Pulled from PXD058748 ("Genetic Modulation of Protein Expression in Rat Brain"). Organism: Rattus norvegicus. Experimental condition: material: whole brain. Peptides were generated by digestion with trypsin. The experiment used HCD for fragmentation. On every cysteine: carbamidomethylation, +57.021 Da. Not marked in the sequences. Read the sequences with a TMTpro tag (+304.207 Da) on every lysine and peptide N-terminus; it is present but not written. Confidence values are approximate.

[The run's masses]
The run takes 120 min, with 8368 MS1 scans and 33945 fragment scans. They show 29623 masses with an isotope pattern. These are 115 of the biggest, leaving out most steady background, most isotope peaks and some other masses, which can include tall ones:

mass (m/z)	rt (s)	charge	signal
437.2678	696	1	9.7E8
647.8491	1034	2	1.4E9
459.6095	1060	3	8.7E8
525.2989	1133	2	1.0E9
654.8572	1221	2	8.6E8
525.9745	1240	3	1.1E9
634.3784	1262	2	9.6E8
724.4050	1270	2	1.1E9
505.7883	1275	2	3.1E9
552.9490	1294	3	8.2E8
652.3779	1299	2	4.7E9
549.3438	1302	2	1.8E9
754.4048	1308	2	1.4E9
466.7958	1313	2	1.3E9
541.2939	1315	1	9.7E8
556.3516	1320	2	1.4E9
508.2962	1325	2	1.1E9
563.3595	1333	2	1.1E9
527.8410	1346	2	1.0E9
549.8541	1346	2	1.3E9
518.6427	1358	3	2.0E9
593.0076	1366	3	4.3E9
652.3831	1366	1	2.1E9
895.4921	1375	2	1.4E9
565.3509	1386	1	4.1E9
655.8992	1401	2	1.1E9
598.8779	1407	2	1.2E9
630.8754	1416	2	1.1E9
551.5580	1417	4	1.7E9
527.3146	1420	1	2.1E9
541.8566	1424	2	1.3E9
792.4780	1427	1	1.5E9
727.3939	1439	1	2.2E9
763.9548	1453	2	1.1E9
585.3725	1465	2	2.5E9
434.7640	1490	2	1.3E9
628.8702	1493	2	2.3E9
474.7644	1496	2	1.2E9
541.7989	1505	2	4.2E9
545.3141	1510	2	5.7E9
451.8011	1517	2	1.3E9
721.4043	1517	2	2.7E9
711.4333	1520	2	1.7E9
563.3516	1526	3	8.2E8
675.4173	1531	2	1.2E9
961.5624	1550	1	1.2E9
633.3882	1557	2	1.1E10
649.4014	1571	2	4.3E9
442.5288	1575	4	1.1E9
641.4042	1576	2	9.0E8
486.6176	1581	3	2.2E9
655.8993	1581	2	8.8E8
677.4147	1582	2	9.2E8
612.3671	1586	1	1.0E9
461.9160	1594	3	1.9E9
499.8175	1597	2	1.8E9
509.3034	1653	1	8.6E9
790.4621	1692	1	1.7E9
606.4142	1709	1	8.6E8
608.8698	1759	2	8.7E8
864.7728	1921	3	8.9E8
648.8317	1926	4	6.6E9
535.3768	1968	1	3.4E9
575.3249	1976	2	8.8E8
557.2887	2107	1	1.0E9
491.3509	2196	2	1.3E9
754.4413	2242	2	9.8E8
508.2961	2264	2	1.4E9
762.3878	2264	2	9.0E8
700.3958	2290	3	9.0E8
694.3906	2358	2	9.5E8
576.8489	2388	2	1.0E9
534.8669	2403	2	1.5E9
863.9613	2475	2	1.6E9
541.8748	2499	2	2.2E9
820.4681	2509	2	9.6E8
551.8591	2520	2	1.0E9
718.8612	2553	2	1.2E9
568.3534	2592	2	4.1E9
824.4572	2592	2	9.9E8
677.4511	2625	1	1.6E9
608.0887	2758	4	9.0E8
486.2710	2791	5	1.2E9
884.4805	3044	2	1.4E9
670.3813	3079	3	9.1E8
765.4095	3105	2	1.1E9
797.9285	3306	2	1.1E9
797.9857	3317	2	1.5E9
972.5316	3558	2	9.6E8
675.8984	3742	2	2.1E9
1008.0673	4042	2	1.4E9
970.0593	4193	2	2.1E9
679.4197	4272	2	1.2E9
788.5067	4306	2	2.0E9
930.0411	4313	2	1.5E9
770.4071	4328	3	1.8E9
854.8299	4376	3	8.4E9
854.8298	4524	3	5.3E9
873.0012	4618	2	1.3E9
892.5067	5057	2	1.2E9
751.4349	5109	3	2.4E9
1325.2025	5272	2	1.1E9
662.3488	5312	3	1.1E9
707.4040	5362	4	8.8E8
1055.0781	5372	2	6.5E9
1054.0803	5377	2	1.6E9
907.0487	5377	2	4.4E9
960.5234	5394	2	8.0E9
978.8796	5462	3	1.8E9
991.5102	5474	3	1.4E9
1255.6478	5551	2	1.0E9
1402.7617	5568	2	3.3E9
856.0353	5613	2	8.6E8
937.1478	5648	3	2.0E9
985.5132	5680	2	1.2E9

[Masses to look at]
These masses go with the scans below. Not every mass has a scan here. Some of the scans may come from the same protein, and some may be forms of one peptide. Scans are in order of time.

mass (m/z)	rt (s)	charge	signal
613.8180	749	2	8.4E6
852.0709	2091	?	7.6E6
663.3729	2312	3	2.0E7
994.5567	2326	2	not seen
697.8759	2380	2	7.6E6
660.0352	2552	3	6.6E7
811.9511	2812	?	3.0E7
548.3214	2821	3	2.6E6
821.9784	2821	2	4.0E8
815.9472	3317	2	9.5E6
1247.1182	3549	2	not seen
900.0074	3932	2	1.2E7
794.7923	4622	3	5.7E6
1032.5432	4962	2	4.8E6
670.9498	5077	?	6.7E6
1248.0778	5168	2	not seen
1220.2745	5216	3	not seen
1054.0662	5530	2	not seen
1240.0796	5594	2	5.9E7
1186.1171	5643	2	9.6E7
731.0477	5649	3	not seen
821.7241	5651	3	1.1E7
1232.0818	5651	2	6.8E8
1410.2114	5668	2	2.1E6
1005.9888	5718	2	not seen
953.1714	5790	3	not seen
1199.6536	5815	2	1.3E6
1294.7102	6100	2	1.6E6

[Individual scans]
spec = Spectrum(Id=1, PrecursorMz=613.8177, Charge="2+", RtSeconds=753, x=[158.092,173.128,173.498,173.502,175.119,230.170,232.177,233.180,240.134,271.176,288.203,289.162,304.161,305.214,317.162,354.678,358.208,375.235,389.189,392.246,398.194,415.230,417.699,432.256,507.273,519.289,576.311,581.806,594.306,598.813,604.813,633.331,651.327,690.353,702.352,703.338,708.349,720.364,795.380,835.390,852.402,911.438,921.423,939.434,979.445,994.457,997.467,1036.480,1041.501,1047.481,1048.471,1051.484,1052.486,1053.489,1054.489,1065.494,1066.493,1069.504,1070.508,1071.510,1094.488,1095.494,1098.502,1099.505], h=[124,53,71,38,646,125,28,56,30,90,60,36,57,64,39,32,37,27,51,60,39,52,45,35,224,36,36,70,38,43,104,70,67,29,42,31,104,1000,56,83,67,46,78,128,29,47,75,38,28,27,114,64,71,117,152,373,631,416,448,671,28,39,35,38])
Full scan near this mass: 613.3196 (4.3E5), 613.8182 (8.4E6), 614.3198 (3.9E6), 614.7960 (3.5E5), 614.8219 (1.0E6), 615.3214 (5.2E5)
Assigned peaks:
175.119: y1+
288.203: y2+
375.235: y3+
432.256: y4+
519.289: y5+
576.311: y6+
633.331: y7+
720.364: y8+
835.390: y9+
392.246: b1+
507.273: b2+
594.306: b3+
651.327: b4+
708.349: b5+
795.380: b6+
852.402: b7+
939.434: b8+
158.092: y1-NH3+
271.176: y2-NH3+
358.208: y3-NH3+
415.230: y4-NH3+
702.352: y8-H2O+
703.338: y8-NH3+
921.423: b8-H2O+
911.438: a8+
604.813: parent-H2O++
305.214: intact tag
Suggested sequence: SDSGGSGSLR
Chance of being right: 0.99
Protein: F-BAR domain only protein 2 (Fcho2, D3ZYR1)

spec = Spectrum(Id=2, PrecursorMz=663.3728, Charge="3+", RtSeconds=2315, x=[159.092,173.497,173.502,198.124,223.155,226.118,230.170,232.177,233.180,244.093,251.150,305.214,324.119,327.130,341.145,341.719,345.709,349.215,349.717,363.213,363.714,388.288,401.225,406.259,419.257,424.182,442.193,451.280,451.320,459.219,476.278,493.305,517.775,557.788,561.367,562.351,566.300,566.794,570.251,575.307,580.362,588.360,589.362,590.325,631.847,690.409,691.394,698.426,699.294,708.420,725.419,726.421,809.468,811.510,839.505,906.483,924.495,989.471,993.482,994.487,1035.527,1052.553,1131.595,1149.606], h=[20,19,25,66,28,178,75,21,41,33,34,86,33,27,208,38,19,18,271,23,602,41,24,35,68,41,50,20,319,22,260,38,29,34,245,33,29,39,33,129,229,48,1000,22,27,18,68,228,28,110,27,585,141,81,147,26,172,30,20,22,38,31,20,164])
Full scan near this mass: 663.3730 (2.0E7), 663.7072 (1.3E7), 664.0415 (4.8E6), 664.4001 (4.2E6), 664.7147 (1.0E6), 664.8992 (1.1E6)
Assigned peaks:
451.320: y1+
580.362: y2+
708.420: y3+
809.468: y4+
924.495: y5+
1052.553: y6+
1149.606: y7+
575.307: y7++
631.847: y8++
419.257: b1+
476.278: b2+
589.362: b3+
726.421: b4+
363.714: b4++
839.505: b5+
590.325: b8++
562.351: y2-H2O+
690.409: y3-H2O+
691.394: y3-NH3+
345.709: y3-H2O++
906.483: y5-H2O+
1035.527: y6-NH3+
517.775: y6-H2O++
1131.595: y7-H2O+
566.300: y7-H2O++
566.794: y7-NH3++
561.367: a3+
698.426: a4+
811.510: a5+
198.124: internal PQ-CO
223.155: internal LH-CO
226.118: internal PQ
244.093: internal QD
251.150: internal LH
341.145: internal PQD
442.193: internal PQDT
570.251: internal PQDTQ
699.294: internal PQDTQE
305.214: intact tag
Suggested sequence: NGLHLPQDTQEK
Chance of being right: 0.99
Protein: Thimet oligopeptidase (Thop1, P24155)

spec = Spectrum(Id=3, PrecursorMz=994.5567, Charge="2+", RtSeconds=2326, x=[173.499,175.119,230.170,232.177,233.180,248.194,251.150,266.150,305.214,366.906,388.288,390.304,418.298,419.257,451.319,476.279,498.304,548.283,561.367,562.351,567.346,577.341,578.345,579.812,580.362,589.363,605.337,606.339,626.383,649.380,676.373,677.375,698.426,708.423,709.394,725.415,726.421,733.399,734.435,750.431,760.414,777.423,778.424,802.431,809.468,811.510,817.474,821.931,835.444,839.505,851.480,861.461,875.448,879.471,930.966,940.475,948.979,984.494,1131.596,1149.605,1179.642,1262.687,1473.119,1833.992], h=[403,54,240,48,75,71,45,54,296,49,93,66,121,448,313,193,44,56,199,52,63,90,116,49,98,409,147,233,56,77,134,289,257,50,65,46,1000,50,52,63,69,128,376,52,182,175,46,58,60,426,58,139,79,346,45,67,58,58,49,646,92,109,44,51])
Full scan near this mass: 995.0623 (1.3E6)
Same neutral mass as scan 2, in a different charge state and at about the same time. The peaks in common include scan 2's b3+, b4+, b5+, y1+, y2+, y3+, y4+ and y7+.
Assigned peaks:
451.319: y1+
580.362: y2+
708.423: y3+
809.468: y4+
1149.605: y7+
1262.687: y8+
419.257: b1+
476.279: b2+
589.363: b3+
726.421: b4+
839.505: b5+
1179.642: b8+
562.351: y2-H2O+
1131.596: y7-H2O+
709.394: b4-NH3+
561.367: a3+
698.426: a4+
811.510: a5+
251.150: internal LH
305.214: intact tag
Suggested sequence: NGLHLPQDTQEK
Chance of being right: 0.99
Protein: Thimet oligopeptidase (Thop1, P24155)

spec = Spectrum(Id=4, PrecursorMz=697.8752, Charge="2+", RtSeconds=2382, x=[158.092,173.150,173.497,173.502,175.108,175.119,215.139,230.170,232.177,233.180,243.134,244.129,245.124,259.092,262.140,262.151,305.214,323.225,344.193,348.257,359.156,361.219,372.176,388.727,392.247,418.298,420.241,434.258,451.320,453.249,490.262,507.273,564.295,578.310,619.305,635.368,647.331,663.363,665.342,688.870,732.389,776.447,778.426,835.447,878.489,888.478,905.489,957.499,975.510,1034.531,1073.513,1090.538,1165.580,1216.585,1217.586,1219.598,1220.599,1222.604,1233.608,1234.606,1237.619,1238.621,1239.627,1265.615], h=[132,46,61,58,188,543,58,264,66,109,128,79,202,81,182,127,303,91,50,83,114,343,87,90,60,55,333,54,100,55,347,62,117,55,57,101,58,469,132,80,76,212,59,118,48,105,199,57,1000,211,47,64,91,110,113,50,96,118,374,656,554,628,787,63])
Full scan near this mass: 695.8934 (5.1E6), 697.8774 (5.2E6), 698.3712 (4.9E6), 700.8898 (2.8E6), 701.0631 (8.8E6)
Assigned peaks:
175.119: y1+
262.151: y2+
361.219: y3+
490.262: y4+
619.305: y5+
732.389: y6+
888.478: y8+
975.510: y9+
420.241: b1+
507.273: b2+
564.295: b3+
663.363: b4+
776.447: b5+
905.489: b6+
1034.531: b7+
158.092: y1-NH3+
245.124: y2-NH3+
344.193: y3-NH3+
957.499: y9-H2O+
392.247: a1+
635.368: a4+
688.870: parent-H2O++
215.139: internal LE-CO
243.134: internal LE
244.129: internal SGV
259.092: internal EE
372.176: internal LEE
305.214: intact tag
Suggested sequence: DSGVLEEVSR
Chance of being right: 0.99
Protein: Glutamate receptor ionotropic, NMDA 2C (Grin2c, Q00961)

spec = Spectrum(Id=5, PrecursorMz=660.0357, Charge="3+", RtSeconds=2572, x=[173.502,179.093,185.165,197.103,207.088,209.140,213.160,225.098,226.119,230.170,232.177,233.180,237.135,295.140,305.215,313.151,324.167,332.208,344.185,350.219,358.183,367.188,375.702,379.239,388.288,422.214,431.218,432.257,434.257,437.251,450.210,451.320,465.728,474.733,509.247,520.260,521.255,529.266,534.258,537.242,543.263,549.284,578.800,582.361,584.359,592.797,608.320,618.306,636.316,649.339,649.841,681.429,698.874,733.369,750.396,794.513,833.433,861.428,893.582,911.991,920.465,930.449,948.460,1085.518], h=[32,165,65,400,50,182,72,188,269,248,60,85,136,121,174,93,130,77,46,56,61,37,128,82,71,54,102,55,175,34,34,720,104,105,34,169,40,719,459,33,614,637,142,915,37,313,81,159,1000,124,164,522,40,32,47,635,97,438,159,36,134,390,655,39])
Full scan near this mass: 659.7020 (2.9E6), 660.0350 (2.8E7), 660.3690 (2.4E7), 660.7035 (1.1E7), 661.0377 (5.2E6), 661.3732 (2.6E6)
Assigned peaks:
451.320: y1+
582.361: y2+
681.429: y3+
794.513: y4+
893.582: y5+
434.257: b1+
549.284: b2+
636.316: b3+
733.369: b4+
861.428: b5+
948.460: b6+
1085.518: b7+
543.263: b7++
592.797: b8++
649.339: b9++
698.874: b10++
618.306: b3-H2O+
930.449: b6-H2O+
534.258: b7-H2O++
608.320: a3+
833.433: a5+
920.465: a6+
185.165: internal VL-CO
197.103: internal SH-CO
207.088: internal SH-H2O
209.140: internal HV-CO
213.160: internal VL
225.098: internal SH
226.119: internal PQ
237.135: internal HV
295.140: internal SPQ-H2O
313.151: internal SPQ
324.167: internal SHV
350.219: internal HVL
437.251: internal SHVL
450.210: internal PQSH
305.215: intact tag
649.841: b9++ iso1
Suggested sequence: EDSPQSHVLVMK
Chance of being right: 0.99
Protein: Sodium/potassium-transporting ATPase subunit alpha-2 (Atp1a2, P06686)

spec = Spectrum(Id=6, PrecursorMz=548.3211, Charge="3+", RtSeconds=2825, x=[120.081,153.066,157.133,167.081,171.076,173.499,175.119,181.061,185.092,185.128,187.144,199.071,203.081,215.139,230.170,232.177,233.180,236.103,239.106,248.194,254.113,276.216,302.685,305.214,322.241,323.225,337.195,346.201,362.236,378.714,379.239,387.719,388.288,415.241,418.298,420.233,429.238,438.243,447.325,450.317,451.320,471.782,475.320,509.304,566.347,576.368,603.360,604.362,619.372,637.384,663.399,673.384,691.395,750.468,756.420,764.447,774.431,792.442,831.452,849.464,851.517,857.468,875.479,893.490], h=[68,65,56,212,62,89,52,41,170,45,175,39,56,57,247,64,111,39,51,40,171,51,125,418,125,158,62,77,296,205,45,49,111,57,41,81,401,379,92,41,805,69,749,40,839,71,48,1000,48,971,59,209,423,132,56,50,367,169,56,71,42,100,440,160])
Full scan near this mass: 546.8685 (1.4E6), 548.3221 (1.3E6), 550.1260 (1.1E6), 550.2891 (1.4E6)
Assigned peaks:
451.320: y1+
566.347: y2+
637.384: y3+
750.468: y4+
851.517: y5+
362.236: b1+
475.320: b2+
604.362: b3+
691.395: b4+
792.442: b5+
893.490: b6+
619.372: y3-H2O+
673.384: b4-H2O+
774.431: b5-H2O+
875.479: b6-H2O+
447.325: a2+
576.368: a3+
663.399: a4+
764.447: a5+
157.133: internal LA-CO
185.128: internal LA
187.144: internal TL-CO
215.139: internal TL
305.214: intact tag
Suggested sequence: GLESTTLADK
Chance of being right: 0.99
Protein: Cysteine and glycine-rich protein 1 (Csrp1, P47875)

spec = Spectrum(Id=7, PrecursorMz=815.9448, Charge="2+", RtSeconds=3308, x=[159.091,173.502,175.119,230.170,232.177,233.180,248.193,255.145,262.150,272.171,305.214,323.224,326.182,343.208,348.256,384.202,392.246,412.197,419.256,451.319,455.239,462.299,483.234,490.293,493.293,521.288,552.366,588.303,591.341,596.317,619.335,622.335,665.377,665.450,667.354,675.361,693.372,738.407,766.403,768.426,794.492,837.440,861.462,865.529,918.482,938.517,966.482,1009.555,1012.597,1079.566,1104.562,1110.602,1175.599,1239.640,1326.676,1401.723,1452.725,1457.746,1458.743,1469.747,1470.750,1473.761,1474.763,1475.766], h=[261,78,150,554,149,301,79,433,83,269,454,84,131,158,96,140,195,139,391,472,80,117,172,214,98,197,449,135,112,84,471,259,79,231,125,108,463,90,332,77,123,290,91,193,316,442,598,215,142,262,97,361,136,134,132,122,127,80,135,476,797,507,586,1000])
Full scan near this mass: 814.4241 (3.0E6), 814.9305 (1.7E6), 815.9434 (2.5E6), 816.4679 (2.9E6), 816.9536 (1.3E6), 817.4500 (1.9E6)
Assigned peaks:
175.119: y1+
272.171: y2+
343.208: y3+
938.517: y9+
1009.555: y10+
1110.602: y11+
1239.640: y12+
392.246: b1+
521.288: b2+
622.335: b3+
693.372: b4+
861.462: b6+
918.482: b7+
1104.562: b8+
1175.599: b9+
255.145: y2-NH3+
326.182: y3-NH3+
675.361: b4-H2O+
493.293: a2+
665.377: a4+
412.197: internal PAGW
483.234: internal PAGWA
596.317: internal PAGWAL
159.091: immonium W
305.214: intact tag
Suggested sequence: SETAPAGWALAPR
Chance of being right: 0.99
Protein: non-specific serine/threonine protein kinase (Wnk2, A0A0G2KAS8)

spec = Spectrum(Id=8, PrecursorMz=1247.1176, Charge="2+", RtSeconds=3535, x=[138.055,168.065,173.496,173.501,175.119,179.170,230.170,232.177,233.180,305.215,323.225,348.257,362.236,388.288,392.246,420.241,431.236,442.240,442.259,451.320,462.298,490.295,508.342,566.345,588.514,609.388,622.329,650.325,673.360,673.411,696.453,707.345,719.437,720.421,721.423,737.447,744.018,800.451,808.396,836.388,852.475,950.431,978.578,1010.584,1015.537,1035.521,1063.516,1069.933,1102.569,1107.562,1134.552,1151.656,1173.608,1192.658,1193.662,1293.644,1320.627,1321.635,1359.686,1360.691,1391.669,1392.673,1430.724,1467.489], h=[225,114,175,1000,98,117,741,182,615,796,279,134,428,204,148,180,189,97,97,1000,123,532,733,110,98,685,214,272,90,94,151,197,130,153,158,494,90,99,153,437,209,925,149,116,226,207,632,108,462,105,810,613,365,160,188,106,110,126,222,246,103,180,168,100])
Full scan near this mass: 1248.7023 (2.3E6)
Assigned peaks:
451.320: y1+
508.342: y2+
609.388: y3+
737.447: y4+
852.475: y5+
1015.537: y6+
1102.569: y7+
1173.608: y8+
1359.686: y9+
1430.724: y10+
362.236: b1+
490.295: b2+
650.325: b3+
707.345: b4+
836.388: b5+
950.431: b6+
1063.516: b7+
1134.552: b8+
1320.627: b9+
1391.669: b10+
719.437: y4-H2O+
720.421: y4-NH3+
462.298: a2+
622.329: a3+
808.396: a5+
1035.521: a7+
305.215: intact tag
1321.635: b9+ iso1
1360.691: y9+ iso1
Suggested sequence: GQCGENLAWASYDQTGK
Chance of being right: 0.99
Protein: Golgi-associated plant pathogenesis-related protein 1 (Glipr2, A0A8I5ZKH6)

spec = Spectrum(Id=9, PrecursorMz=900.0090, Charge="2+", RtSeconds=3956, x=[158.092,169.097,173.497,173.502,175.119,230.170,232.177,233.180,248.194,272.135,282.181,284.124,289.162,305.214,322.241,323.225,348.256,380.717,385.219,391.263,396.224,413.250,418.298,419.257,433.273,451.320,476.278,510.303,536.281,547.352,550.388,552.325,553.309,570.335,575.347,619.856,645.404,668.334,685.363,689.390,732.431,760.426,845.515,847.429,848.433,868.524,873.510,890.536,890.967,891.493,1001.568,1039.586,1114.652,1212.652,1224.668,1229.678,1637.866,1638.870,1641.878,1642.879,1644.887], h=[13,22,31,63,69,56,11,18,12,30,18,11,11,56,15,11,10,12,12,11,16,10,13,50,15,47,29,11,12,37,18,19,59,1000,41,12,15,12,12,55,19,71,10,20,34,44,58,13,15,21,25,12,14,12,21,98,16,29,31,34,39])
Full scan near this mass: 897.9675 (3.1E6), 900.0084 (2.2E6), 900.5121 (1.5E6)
Assigned peaks:
175.119: y1+
289.162: y2+
570.335: y5+
685.363: y6+
1039.586: y9+
1224.668: y11+
419.257: b1+
476.278: b2+
575.347: b3+
689.390: b4+
760.426: b5+
873.510: b6+
1001.568: b7+
1114.652: b8+
1229.678: b9+
158.092: y1-NH3+
272.135: y2-NH3+
385.219: y3-NH3+
553.309: y5-NH3+
668.334: y6-NH3+
1212.652: b9-NH3+
391.263: a1+
547.352: a3+
732.431: a5+
845.515: a6+
891.493: parent-NH3++
169.097: internal PA
282.181: internal PAL
284.124: internal DPA
396.224: internal PALN
305.214: intact tag
Suggested sequence: NGVNALQLDPALNR
Chance of being right: 0.99
Protein: WD repeat-containing protein 48 (Wdr48, A6I3Y0)

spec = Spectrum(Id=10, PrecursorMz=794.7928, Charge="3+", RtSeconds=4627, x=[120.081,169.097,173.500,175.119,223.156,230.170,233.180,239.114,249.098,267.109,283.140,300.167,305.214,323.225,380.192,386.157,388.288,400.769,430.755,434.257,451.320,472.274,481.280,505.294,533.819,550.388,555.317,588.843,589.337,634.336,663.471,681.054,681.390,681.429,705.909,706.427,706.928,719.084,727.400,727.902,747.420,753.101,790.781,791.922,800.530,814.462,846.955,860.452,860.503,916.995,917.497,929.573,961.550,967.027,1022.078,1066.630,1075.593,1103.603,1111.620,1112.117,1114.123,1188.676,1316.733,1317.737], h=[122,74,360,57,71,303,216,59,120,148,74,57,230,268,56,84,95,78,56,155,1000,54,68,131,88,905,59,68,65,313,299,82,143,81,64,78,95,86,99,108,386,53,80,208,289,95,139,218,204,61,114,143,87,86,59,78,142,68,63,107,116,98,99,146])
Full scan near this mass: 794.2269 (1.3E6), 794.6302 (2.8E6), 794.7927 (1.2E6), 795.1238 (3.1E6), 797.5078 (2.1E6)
Assigned peaks:
451.320: y1+
550.388: y2+
663.471: y3+
800.530: y4+
400.769: y4++
929.573: y5+
1066.630: y6+
533.819: y6++
434.257: b1+
505.294: b2+
634.336: b3+
747.420: b4+
860.503: b5+
961.550: b6+
1075.593: b7+
1188.676: b8+
1316.733: b9+
727.400: b10++
791.922: b11++
860.452: b12++
916.995: b13++
588.843: y7-H2O++
589.337: y7-NH3++
239.114: internal HE-CO
249.098: internal HE-H2O
267.109: internal HE
380.192: internal EHI
305.214: intact tag
727.902: b10++ iso1
917.497: b13++ iso1
1317.737: b9+ iso1
Suggested sequence: EAELLTNLQHEHIVK
Chance of being right: 0.99
Protein: BDNF/NT-3 growth factors receptor (Ntrk2, Q63604) (or a close relative)

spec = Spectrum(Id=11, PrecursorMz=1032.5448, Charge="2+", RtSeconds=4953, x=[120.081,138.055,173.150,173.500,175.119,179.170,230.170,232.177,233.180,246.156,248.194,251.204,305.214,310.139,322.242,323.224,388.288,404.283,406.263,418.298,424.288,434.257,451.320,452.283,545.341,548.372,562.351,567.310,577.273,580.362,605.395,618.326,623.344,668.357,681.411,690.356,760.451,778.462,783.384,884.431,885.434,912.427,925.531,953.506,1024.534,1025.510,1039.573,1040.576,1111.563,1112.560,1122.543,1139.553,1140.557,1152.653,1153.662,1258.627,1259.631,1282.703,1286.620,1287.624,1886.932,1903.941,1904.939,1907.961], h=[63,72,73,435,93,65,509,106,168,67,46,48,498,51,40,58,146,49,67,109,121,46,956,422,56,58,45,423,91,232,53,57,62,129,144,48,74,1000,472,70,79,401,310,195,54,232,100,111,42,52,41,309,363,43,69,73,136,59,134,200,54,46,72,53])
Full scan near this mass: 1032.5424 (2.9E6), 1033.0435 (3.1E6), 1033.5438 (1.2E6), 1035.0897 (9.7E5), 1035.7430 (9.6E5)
Assigned peaks:
451.320: y1+
580.362: y2+
681.411: y3+
778.462: y4+
925.531: y5+
1039.573: y6+
1152.653: y7+
452.283: b1+
567.310: b2+
668.357: b3+
783.384: b4+
912.427: b5+
1025.510: b6+
1139.553: b7+
1286.620: b8+
562.351: y2-H2O+
760.451: y4-H2O+
690.356: y9-NH3++
424.288: a1+
884.431: a5+
1111.563: a7+
1258.627: a8+
120.081: immonium F
305.214: intact tag
885.434: a5+ iso1
1040.576: y6+ iso1
1112.560: a7+ iso1
1140.557: b7+ iso1
1287.624: b8+ iso1
Suggested sequence: FDTDELNFPTEK
Chance of being right: 0.99
Protein: Sodium/potassium-transporting ATPase subunit alpha-2 (Atp1a2, P06686)

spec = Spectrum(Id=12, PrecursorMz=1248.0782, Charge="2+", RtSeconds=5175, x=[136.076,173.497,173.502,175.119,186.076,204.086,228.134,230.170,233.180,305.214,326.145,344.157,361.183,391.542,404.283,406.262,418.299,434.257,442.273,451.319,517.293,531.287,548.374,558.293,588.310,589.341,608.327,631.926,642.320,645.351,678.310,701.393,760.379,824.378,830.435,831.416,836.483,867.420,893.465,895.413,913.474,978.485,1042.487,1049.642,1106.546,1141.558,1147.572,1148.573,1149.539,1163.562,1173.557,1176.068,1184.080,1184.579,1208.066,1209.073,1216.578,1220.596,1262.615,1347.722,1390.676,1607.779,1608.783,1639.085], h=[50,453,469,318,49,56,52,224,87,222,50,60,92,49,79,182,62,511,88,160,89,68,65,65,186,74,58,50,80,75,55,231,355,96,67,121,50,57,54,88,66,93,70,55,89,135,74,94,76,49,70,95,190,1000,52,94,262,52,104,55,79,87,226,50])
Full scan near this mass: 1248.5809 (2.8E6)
Assigned peaks:
175.119: y1+
361.183: y3+
531.287: y5+
588.310: y6+
701.393: y7+
830.435: y8+
434.257: b1+
824.378: b4+
895.413: b5+
1042.487: b6+
344.157: y3-NH3+
913.474: y9-CH4SO+
1147.572: y11-CH4SO+
1607.779: y15-CH4SO+
517.293: b2-CH4SO+
645.351: b3-CH4SO+
760.379: b4-CH4SO+
831.416: b5-CH4SO+
978.485: b6-CH4SO+
1106.546: b7-CH4SO+
406.262: a1+
867.420: a5+
228.134: internal LGG
136.076: immonium Y
305.214: intact tag
1148.573: y11-CH4SO+ iso1
Suggested sequence: EM[+15.9949]QDAFQNAYM[+15.9949]ELGGLGER
Chance of being right: 0.99
Protein: Sodium/potassium-transporting ATPase subunit alpha-2 (Atp1a2, P06686)

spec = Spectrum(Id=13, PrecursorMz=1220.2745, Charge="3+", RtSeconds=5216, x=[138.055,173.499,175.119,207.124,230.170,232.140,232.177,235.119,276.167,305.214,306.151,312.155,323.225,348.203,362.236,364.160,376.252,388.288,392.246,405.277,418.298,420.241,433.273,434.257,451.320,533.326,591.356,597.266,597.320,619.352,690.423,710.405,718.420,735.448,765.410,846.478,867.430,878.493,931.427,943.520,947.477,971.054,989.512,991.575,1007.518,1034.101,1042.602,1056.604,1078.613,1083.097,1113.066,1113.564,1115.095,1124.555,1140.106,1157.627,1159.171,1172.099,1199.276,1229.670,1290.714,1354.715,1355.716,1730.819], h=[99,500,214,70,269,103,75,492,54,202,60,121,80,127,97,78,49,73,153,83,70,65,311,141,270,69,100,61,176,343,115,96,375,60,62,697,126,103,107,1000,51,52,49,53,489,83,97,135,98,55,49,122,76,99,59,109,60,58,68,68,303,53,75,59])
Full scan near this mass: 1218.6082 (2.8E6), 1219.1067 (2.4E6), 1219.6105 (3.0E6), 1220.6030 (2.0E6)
Assigned peaks:
175.119: y1+
276.167: y2+
597.266: y5+
1007.518: y9+
1354.715: y12+
362.236: b1+
433.273: b2+
619.352: b3+
718.420: b4+
846.478: b5+
1042.602: b7+
1157.627: b8+
943.520: y9-CH4SO+
989.512: y9-H2O+
1056.604: y10-CH4SO+
1290.714: y12-CH4SO+
405.277: a2+
591.356: a3+
690.423: a4+
207.124: internal PH-CO
235.119: internal PH
312.155: internal PVD
348.203: internal PHI
364.160: internal EPH
305.214: intact tag
1355.716: y12+ iso1
Suggested sequence: GAWVQPVDAGASETNATESEPHIPSLLSM[+15.9949]STR
Chance of being right: 0.90
Protein: Family with sequence similarity 120 member C (Fam120c, A0A8I6A052)

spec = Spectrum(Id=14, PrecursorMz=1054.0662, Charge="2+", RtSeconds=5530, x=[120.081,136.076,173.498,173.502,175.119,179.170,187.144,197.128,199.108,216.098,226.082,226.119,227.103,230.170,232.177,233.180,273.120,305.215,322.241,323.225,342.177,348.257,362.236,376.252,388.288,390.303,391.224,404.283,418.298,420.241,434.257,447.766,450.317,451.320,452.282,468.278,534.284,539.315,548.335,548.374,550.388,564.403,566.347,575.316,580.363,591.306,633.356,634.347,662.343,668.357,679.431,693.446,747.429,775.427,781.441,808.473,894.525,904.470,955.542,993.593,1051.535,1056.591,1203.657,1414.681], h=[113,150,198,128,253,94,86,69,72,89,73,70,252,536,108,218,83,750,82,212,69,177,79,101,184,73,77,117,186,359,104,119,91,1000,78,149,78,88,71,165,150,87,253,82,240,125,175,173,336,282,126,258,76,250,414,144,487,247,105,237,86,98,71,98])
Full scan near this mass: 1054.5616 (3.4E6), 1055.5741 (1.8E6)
Assigned peaks:
451.320: y1+
580.363: y2+
693.446: y3+
808.473: y4+
955.542: y5+
1056.591: y6+
1203.657: y7+
420.241: b1+
534.284: b2+
591.306: b3+
662.343: b4+
775.427: b5+
904.470: b6+
1051.535: b7+
1414.681: b10+
634.347: a4+
747.429: a5+
120.081: immonium F
305.215: intact tag
Suggested sequence: DNGAIEFTFDLEK
Chance of being right: 0.99
Protein: non-specific serine/threonine protein kinase (Wnk2, A0A0G2KAS8)

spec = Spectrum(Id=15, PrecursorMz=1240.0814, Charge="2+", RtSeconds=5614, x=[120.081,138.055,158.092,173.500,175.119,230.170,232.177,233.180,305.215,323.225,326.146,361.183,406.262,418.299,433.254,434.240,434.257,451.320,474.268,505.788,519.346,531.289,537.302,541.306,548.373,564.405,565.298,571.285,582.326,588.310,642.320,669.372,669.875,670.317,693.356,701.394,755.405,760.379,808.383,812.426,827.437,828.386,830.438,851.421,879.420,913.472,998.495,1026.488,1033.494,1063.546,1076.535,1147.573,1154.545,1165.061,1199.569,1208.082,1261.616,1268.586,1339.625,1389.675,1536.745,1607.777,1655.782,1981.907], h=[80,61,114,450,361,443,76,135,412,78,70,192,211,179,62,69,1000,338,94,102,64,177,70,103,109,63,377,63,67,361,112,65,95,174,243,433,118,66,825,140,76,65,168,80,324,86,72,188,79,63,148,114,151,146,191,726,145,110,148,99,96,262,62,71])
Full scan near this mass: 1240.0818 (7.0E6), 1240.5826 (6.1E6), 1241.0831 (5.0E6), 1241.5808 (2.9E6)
Relative to scan 12, the neutral mass is about 15.99 Da lighter. The peaks in common include that scan's b1+, y1+, y3+, y5+, y6+, y7+ and y8+. Moved by the same mass: scan 12's b4+ to 808.383, b5+ to 879.420, b6+ to 1026.488.
Assigned peaks:
175.119: y1+
361.183: y3+
474.268: y4+
531.289: y5+
588.310: y6+
701.394: y7+
830.438: y8+
434.257: b1+
565.298: b2+
693.356: b3+
808.383: b4+
879.420: b5+
1026.488: b6+
1154.545: b7+
1268.586: b8+
1339.625: b9+
158.092: y1-NH3+
571.285: y6-NH3+
812.426: y8-H2O+
913.472: y9-CH4SO+
1076.535: y10-CH4SO+
1147.573: y11-CH4SO+
1261.616: y12-CH4SO+
1389.675: y13-CH4SO+
1536.745: y14-CH4SO+
1607.777: y15-CH4SO+
1981.907: y18-CH4SO+
406.262: a1+
537.302: a2+
851.421: a5+
998.495: a6+
1208.082: parent-CH4SO++
120.081: immonium F
305.215: intact tag
Suggested sequence: EMQDAFQNAYM[+15.9949]ELGGLGER
Chance of being right: 0.99
Protein: Sodium/potassium-transporting ATPase subunit alpha-2 (Atp1a2, P06686)

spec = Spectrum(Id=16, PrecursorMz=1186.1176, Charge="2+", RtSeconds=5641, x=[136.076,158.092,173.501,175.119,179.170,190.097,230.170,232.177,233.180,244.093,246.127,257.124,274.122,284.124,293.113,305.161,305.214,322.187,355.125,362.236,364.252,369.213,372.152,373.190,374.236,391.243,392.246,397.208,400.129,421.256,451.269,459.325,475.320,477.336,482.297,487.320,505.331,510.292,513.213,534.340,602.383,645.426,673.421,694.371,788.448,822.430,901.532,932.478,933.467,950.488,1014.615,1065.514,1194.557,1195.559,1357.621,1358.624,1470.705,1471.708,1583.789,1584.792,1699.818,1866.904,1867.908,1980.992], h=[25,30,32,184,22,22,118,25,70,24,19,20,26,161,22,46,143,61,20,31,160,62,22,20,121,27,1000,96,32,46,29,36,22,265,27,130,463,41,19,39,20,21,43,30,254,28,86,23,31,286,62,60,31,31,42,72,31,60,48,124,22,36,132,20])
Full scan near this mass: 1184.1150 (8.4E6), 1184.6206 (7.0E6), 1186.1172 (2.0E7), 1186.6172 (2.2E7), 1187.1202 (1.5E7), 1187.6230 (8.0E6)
Assigned peaks:
175.119: y1+
322.187: y2+
421.256: y3+
534.340: y4+
694.371: y5+
822.430: y6+
950.488: y7+
1065.514: y8+
1194.557: y9+
1357.621: y10+
1470.705: y11+
1583.789: y12+
1866.904: y15+
392.246: b1+
505.331: b2+
602.383: b3+
673.421: b4+
788.448: b5+
901.532: b6+
1014.615: b7+
158.092: y1-NH3+
305.161: y2-NH3+
933.467: y7-NH3+
487.320: b2-H2O+
364.252: a1+
477.336: a2+
645.426: a4+
244.093: internal DQ
246.127: internal CL-CO
257.124: internal QQ
274.122: internal CL
284.124: internal PAD
293.113: internal YE
372.152: internal DQQ
373.190: internal CLV
397.208: internal LPAD
510.292: internal PADIL
136.076: immonium Y
305.214: intact tag
1195.559: y9+ iso1
Suggested sequence: SLPADILYEDQQCLVFR
Chance of being right: 0.99
Protein: Histidine triad nucleotide binding protein 2 (Hint2, D4AB01)

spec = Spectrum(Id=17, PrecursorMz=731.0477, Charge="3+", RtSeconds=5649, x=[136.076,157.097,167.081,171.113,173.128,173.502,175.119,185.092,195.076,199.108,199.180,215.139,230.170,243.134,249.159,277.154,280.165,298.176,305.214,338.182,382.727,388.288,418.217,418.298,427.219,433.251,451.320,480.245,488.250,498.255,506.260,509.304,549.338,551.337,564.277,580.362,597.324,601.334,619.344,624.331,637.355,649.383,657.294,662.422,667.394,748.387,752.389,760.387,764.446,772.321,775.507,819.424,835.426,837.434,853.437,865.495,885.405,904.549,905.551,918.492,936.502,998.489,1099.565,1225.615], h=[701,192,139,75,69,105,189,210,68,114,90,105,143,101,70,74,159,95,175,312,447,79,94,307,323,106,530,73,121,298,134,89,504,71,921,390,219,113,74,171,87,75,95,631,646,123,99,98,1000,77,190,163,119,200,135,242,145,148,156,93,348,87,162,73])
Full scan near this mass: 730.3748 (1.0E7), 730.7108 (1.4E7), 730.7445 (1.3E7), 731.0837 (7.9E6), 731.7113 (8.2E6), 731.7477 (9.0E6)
Assigned peaks:
175.119: y1+
657.294: y5+
772.321: y6+
885.405: y7+
998.489: y8+
1225.615: y10+
509.304: b2+
624.331: b3+
752.389: b4+
853.437: b5+
835.426: b5-H2O+
305.214: intact tag
Suggested sequence: GFDQTINLILDESHER
Chance of being right: 0.90
Protein: U6 snRNA-associated Sm-like protein LSm8 (Lsm8, A6IE42)

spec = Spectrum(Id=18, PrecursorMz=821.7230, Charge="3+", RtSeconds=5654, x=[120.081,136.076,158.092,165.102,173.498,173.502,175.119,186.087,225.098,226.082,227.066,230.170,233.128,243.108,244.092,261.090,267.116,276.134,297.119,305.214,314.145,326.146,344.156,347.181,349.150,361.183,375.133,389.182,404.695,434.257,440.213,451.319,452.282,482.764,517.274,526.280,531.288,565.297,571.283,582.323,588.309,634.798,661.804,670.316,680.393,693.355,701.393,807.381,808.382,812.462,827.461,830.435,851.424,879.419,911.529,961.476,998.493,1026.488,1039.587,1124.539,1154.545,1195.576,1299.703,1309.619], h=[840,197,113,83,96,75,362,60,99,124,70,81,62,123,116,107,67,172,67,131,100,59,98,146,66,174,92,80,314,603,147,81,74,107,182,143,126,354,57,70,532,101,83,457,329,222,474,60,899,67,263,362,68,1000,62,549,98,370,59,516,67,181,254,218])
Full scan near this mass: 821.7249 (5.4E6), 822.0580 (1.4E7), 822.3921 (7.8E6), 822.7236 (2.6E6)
Relative to scan 15, this peptide measures about 16.00 Da lighter. Recurring here: scan 15's b6+, b7+, y1+, y3+, y5+, y6+, y7+ and y8+.
Assigned peaks:
175.119: y1+
361.183: y3+
531.288: y5+
588.309: y6+
701.393: y7+
830.435: y8+
961.476: y9+
1124.539: y10+
1195.576: y11+
1309.619: y12+
434.257: b1+
565.297: b2+
693.355: b3+
808.382: b4+
879.419: b5+
1026.488: b6+
1154.545: b7+
158.092: y1-NH3+
344.156: y3-NH3+
571.283: y6-NH3+
851.424: a5+
998.493: a6+
186.087: internal NA
243.108: internal QN
244.092: internal QD
261.090: internal ME
276.134: internal FQ
314.145: internal QNA
349.150: internal NAY
375.133: internal MQD
120.081: immonium F
136.076: immonium Y
305.214: intact tag
Suggested sequence: EMQDAFQNAYMELGGLGER
Chance of being right: 0.99
Protein: Sodium/potassium-transporting ATPase subunit alpha-2 (Atp1a2, P06686)

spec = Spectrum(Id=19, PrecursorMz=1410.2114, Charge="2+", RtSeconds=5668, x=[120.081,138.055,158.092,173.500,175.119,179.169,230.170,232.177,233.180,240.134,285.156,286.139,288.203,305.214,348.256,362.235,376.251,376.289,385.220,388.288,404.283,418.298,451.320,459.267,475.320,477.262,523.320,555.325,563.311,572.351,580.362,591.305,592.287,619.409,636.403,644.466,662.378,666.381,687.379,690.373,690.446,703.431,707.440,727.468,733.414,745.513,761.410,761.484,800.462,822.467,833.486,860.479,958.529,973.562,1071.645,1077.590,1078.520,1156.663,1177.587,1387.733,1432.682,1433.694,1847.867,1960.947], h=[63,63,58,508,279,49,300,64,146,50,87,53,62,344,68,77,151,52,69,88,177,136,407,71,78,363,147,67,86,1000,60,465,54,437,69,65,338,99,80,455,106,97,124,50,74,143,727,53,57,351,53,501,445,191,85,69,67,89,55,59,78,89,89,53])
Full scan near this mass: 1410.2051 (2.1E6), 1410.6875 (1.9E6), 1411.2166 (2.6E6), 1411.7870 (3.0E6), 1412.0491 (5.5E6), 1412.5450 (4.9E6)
Assigned peaks:
175.119: y1+
288.203: y2+
459.267: y4+
572.351: y5+
687.379: y6+
800.462: y7+
958.529: y9+
1432.682: y13+
362.235: b1+
477.262: b2+
591.305: b3+
690.373: b4+
761.410: b5+
860.479: b6+
973.562: b7+
1387.733: b11+
158.092: y1-NH3+
385.220: y3-NH3+
555.325: y5-NH3+
563.311: a3+
662.378: a4+
733.414: a5+
285.156: internal NVA
286.139: internal DLG
305.214: intact tag
1433.694: y13+ iso1
Suggested sequence: GDNVAVIGEIDEETDSALDLGNIR
Chance of being right: 0.99
Protein: U6 snRNA-associated Sm-like protein LSm8 (Lsm8, A6IE42)

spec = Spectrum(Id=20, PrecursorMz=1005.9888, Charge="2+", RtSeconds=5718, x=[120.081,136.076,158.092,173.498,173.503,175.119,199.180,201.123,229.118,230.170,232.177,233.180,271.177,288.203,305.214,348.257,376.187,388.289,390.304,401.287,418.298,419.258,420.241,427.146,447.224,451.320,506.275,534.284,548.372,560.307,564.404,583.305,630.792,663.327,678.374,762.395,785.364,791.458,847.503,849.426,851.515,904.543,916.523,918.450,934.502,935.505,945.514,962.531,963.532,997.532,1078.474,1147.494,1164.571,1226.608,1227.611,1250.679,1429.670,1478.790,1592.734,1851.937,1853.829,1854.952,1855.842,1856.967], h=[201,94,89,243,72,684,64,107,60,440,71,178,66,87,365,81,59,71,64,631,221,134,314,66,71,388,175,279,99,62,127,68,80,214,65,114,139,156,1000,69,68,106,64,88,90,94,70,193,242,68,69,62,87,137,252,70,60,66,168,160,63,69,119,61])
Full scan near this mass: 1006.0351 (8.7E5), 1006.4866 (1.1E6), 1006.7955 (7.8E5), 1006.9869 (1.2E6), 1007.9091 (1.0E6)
Assigned peaks:
175.119: y1+
506.275: y4+
934.502: y8+
1226.608: y10+
420.241: b1+
583.305: b2+
785.364: b4+
158.092: y1-NH3+
136.076: immonium Y
305.214: intact tag
935.505: y8+ iso1
Suggested sequence: DYSDYESLVEMISR
Chance of being right: 0.85
Protein: Peptide chain release factor 1-like, mitochondrial (Mtrf1l, Q4V7E5)
Looks chimeric with: NDEVSSLDAFLDLIR, 2+, precursor 1006.04. Ions: y2+ 288.203, y3+ 401.287, b2+ 534.284, b3+ 663.327, b4+ 762.395, y7+ 847.503, b5+ 849.426, y8+ 962.531, b8+ 1164.571

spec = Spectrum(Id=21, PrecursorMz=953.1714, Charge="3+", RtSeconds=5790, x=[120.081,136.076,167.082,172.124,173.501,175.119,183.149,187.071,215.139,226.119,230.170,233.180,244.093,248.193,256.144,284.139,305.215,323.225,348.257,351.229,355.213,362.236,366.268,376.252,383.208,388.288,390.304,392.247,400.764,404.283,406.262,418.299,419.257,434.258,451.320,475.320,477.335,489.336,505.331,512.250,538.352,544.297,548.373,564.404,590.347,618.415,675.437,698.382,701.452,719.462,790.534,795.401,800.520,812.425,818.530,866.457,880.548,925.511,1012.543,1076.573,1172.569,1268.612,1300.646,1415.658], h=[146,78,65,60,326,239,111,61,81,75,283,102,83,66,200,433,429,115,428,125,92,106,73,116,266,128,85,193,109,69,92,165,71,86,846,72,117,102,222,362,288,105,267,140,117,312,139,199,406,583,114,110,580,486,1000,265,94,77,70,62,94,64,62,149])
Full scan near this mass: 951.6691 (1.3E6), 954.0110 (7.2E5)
Assigned peaks:
451.320: y1+
538.352: y2+
698.382: y3+
812.425: y4+
925.511: y5+
1012.543: y6+
1172.569: y7+
1415.658: y10+
392.247: b1+
505.331: b2+
618.415: b3+
719.462: b4+
818.530: b5+
795.401: y4-NH3+
701.452: b4-H2O+
800.520: b5-H2O+
477.335: a2+
790.534: a5+
187.071: internal GE
215.139: internal LT
244.093: internal GGE
256.144: internal PW-CO
284.139: internal PW
383.208: internal VPW
512.250: internal PWVE
305.215: intact tag
Suggested sequence: SILTVPWVELGGECSINCSK
Chance of being right: 0.99
Protein: Oxysterol-binding protein (Osbpl9, A0A8I6ANM6)

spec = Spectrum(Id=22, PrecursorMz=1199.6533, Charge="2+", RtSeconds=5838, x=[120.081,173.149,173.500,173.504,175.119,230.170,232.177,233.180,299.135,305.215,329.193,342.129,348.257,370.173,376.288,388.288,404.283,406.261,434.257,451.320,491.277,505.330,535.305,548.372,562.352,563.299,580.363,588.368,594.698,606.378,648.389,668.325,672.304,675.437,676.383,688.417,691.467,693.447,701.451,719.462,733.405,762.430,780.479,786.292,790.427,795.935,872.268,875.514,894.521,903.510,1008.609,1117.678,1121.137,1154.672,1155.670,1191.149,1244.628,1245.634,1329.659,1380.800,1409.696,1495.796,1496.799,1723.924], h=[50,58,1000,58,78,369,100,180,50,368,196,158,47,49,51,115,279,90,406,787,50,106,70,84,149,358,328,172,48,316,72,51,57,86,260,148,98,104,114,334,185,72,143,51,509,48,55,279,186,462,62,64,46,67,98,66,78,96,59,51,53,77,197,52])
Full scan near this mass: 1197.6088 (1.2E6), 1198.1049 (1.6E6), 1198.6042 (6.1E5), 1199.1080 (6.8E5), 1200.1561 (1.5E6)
Assigned peaks:
451.320: y1+
580.363: y2+
693.447: y3+
780.479: y4+
894.521: y5+
1154.672: y7+
1495.796: y10+
434.257: b1+
563.299: b2+
676.383: b3+
733.405: b4+
790.427: b5+
903.510: b6+
1244.628: b9+
562.352: y2-H2O+
675.437: y3-H2O+
795.935: y11-H2O++
406.261: a1+
535.305: a2+
648.389: a3+
762.430: a5+
875.514: a6+
1191.149: parent-NH3++
342.129: internal PED
120.081: immonium F
305.215: intact tag
1245.634: b9+ iso1
Suggested sequence: EELGGLPEDFLNSLEK
Chance of being right: 0.99
Protein: Thimet oligopeptidase (Thop1, P24155)

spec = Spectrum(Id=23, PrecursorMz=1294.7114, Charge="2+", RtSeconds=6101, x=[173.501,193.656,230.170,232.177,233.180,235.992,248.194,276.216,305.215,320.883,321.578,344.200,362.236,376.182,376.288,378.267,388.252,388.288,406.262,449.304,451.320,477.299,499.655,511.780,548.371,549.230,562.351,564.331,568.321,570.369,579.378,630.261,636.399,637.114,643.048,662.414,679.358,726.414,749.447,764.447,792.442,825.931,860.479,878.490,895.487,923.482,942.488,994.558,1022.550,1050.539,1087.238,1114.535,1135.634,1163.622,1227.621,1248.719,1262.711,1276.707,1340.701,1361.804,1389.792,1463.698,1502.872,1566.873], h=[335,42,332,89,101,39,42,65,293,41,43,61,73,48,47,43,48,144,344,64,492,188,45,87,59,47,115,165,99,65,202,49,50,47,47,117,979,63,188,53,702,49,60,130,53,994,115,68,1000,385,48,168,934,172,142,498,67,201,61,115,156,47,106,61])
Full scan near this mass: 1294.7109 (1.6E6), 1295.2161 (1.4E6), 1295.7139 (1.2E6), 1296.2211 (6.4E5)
Assigned peaks:
451.320: y1+
579.378: y2+
726.414: y3+
942.488: y5+
1114.535: y7+
1227.621: y8+
1340.701: y9+
1566.873: y11+
406.262: b1+
477.299: b2+
564.331: b3+
679.358: b4+
792.442: b5+
923.482: b6+
1022.550: b7+
1135.634: b8+
1248.719: b9+
1361.804: b10+
562.351: y2-NH3+
662.414: y3-CH4SO+
749.447: y4-CH4SO+
878.490: y5-CH4SO+
1050.539: y7-CH4SO+
1163.622: y8-CH4SO+
1276.707: y9-CH4SO+
1389.792: y10-CH4SO+
1502.872: y11-CH4SO+
378.267: a1+
449.304: a2+
764.447: a5+
895.487: a6+
994.558: a7+
1262.711: parent-CH4SO++
344.200: internal LMV
305.215: intact tag
Suggested sequence: TASDLMVLLLLGDESM[+15.9949]QK
Chance of being right: 0.99
Protein: Rap1 GTPase-GDP dissociation stimulator 1 (Rap1gds1, A0A0G2K1D2)

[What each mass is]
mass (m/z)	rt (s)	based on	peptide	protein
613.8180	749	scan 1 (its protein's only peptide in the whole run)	SDSGGSGSLR	Fcho2 (rests on one peptide)
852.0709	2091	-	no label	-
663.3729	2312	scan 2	NGLHLPQDTQEK	Thop1
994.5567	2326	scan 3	NGLHLPQDTQEK	Thop1
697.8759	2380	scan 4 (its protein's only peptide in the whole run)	DSGVLEEVSR	Grin2c (rests on one peptide)
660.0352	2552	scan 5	EDSPQSHVLVMK	Atp1a2
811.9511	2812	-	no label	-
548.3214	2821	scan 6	GLESTTLADK	Csrp1
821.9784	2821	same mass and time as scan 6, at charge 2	GLESTTLADK	Csrp1
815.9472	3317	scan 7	SETAPAGWALAPR	Wnk2
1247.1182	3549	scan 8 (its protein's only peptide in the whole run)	GQCGENLAWASYDQTGK	Glipr2 (rests on one peptide)
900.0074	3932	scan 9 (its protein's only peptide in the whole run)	NGVNALQLDPALNR	Wdr48 (rests on one peptide)
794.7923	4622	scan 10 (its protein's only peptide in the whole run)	EAELLTNLQHEHIVK	Ntrk2 (or a close relative) (rests on one peptide)
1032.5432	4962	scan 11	FDTDELNFPTEK	Atp1a2
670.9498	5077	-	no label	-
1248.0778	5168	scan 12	EM[+15.9949]QDAFQNAYM[+15.9949]ELGGLGER	Atp1a2
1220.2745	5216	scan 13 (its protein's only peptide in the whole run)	GAWVQPVDAGASETNATESEPHIPSLLSM[+15.9949]STR	Fam120c (rests on one peptide)
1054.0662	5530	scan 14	DNGAIEFTFDLEK	Wnk2
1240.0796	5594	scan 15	EMQDAFQNAYM[+15.9949]ELGGLGER	Atp1a2
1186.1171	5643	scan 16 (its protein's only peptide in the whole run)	SLPADILYEDQQCLVFR	Hint2 (rests on one peptide)
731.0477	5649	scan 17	GFDQTINLILDESHER	Lsm8
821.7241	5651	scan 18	EMQDAFQNAYMELGGLGER	Atp1a2
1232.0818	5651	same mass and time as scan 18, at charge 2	EMQDAFQNAYMELGGLGER	Atp1a2
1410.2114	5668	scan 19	GDNVAVIGEIDEETDSALDLGNIR	Lsm8
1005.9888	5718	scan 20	DYSDYESLVEMISR	Mtrf1l
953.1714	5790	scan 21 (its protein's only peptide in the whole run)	SILTVPWVELGGECSINCSK	Osbpl9 (rests on one peptide)
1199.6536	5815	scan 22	EELGGLPEDFLNSLEK	Thop1
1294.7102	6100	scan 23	TASDLMVLLLLGDESM[+15.9949]QK	Rap1gds1

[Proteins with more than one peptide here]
- Scans 2, 3 and 22: 2 peptides of Thimet oligopeptidase (Thop1, P24155). These scans cover residues 152-163 and 194-209 of its 687 residues.
- Scans 5, 11, 12, 15 and 18: 3 peptides of Sodium/potassium-transporting ATPase subunit alpha-2 (Atp1a2, P06686). These scans cover residues 494-505, 530-548 and 568-579 of its 1020 residues.
- Scans 7 and 14: 2 peptides of non-specific serine/threonine protein kinase (Wnk2, A0A0G2KAS8). These scans cover residues 492-504 and 1574-1586 of its 2153 residues.
- Scans 17 and 19: 2 peptides of U6 snRNA-associated Sm-like protein LSm8 (Lsm8, A6IE42). These scans cover residues 29-44 and 64-87 of its 96 residues.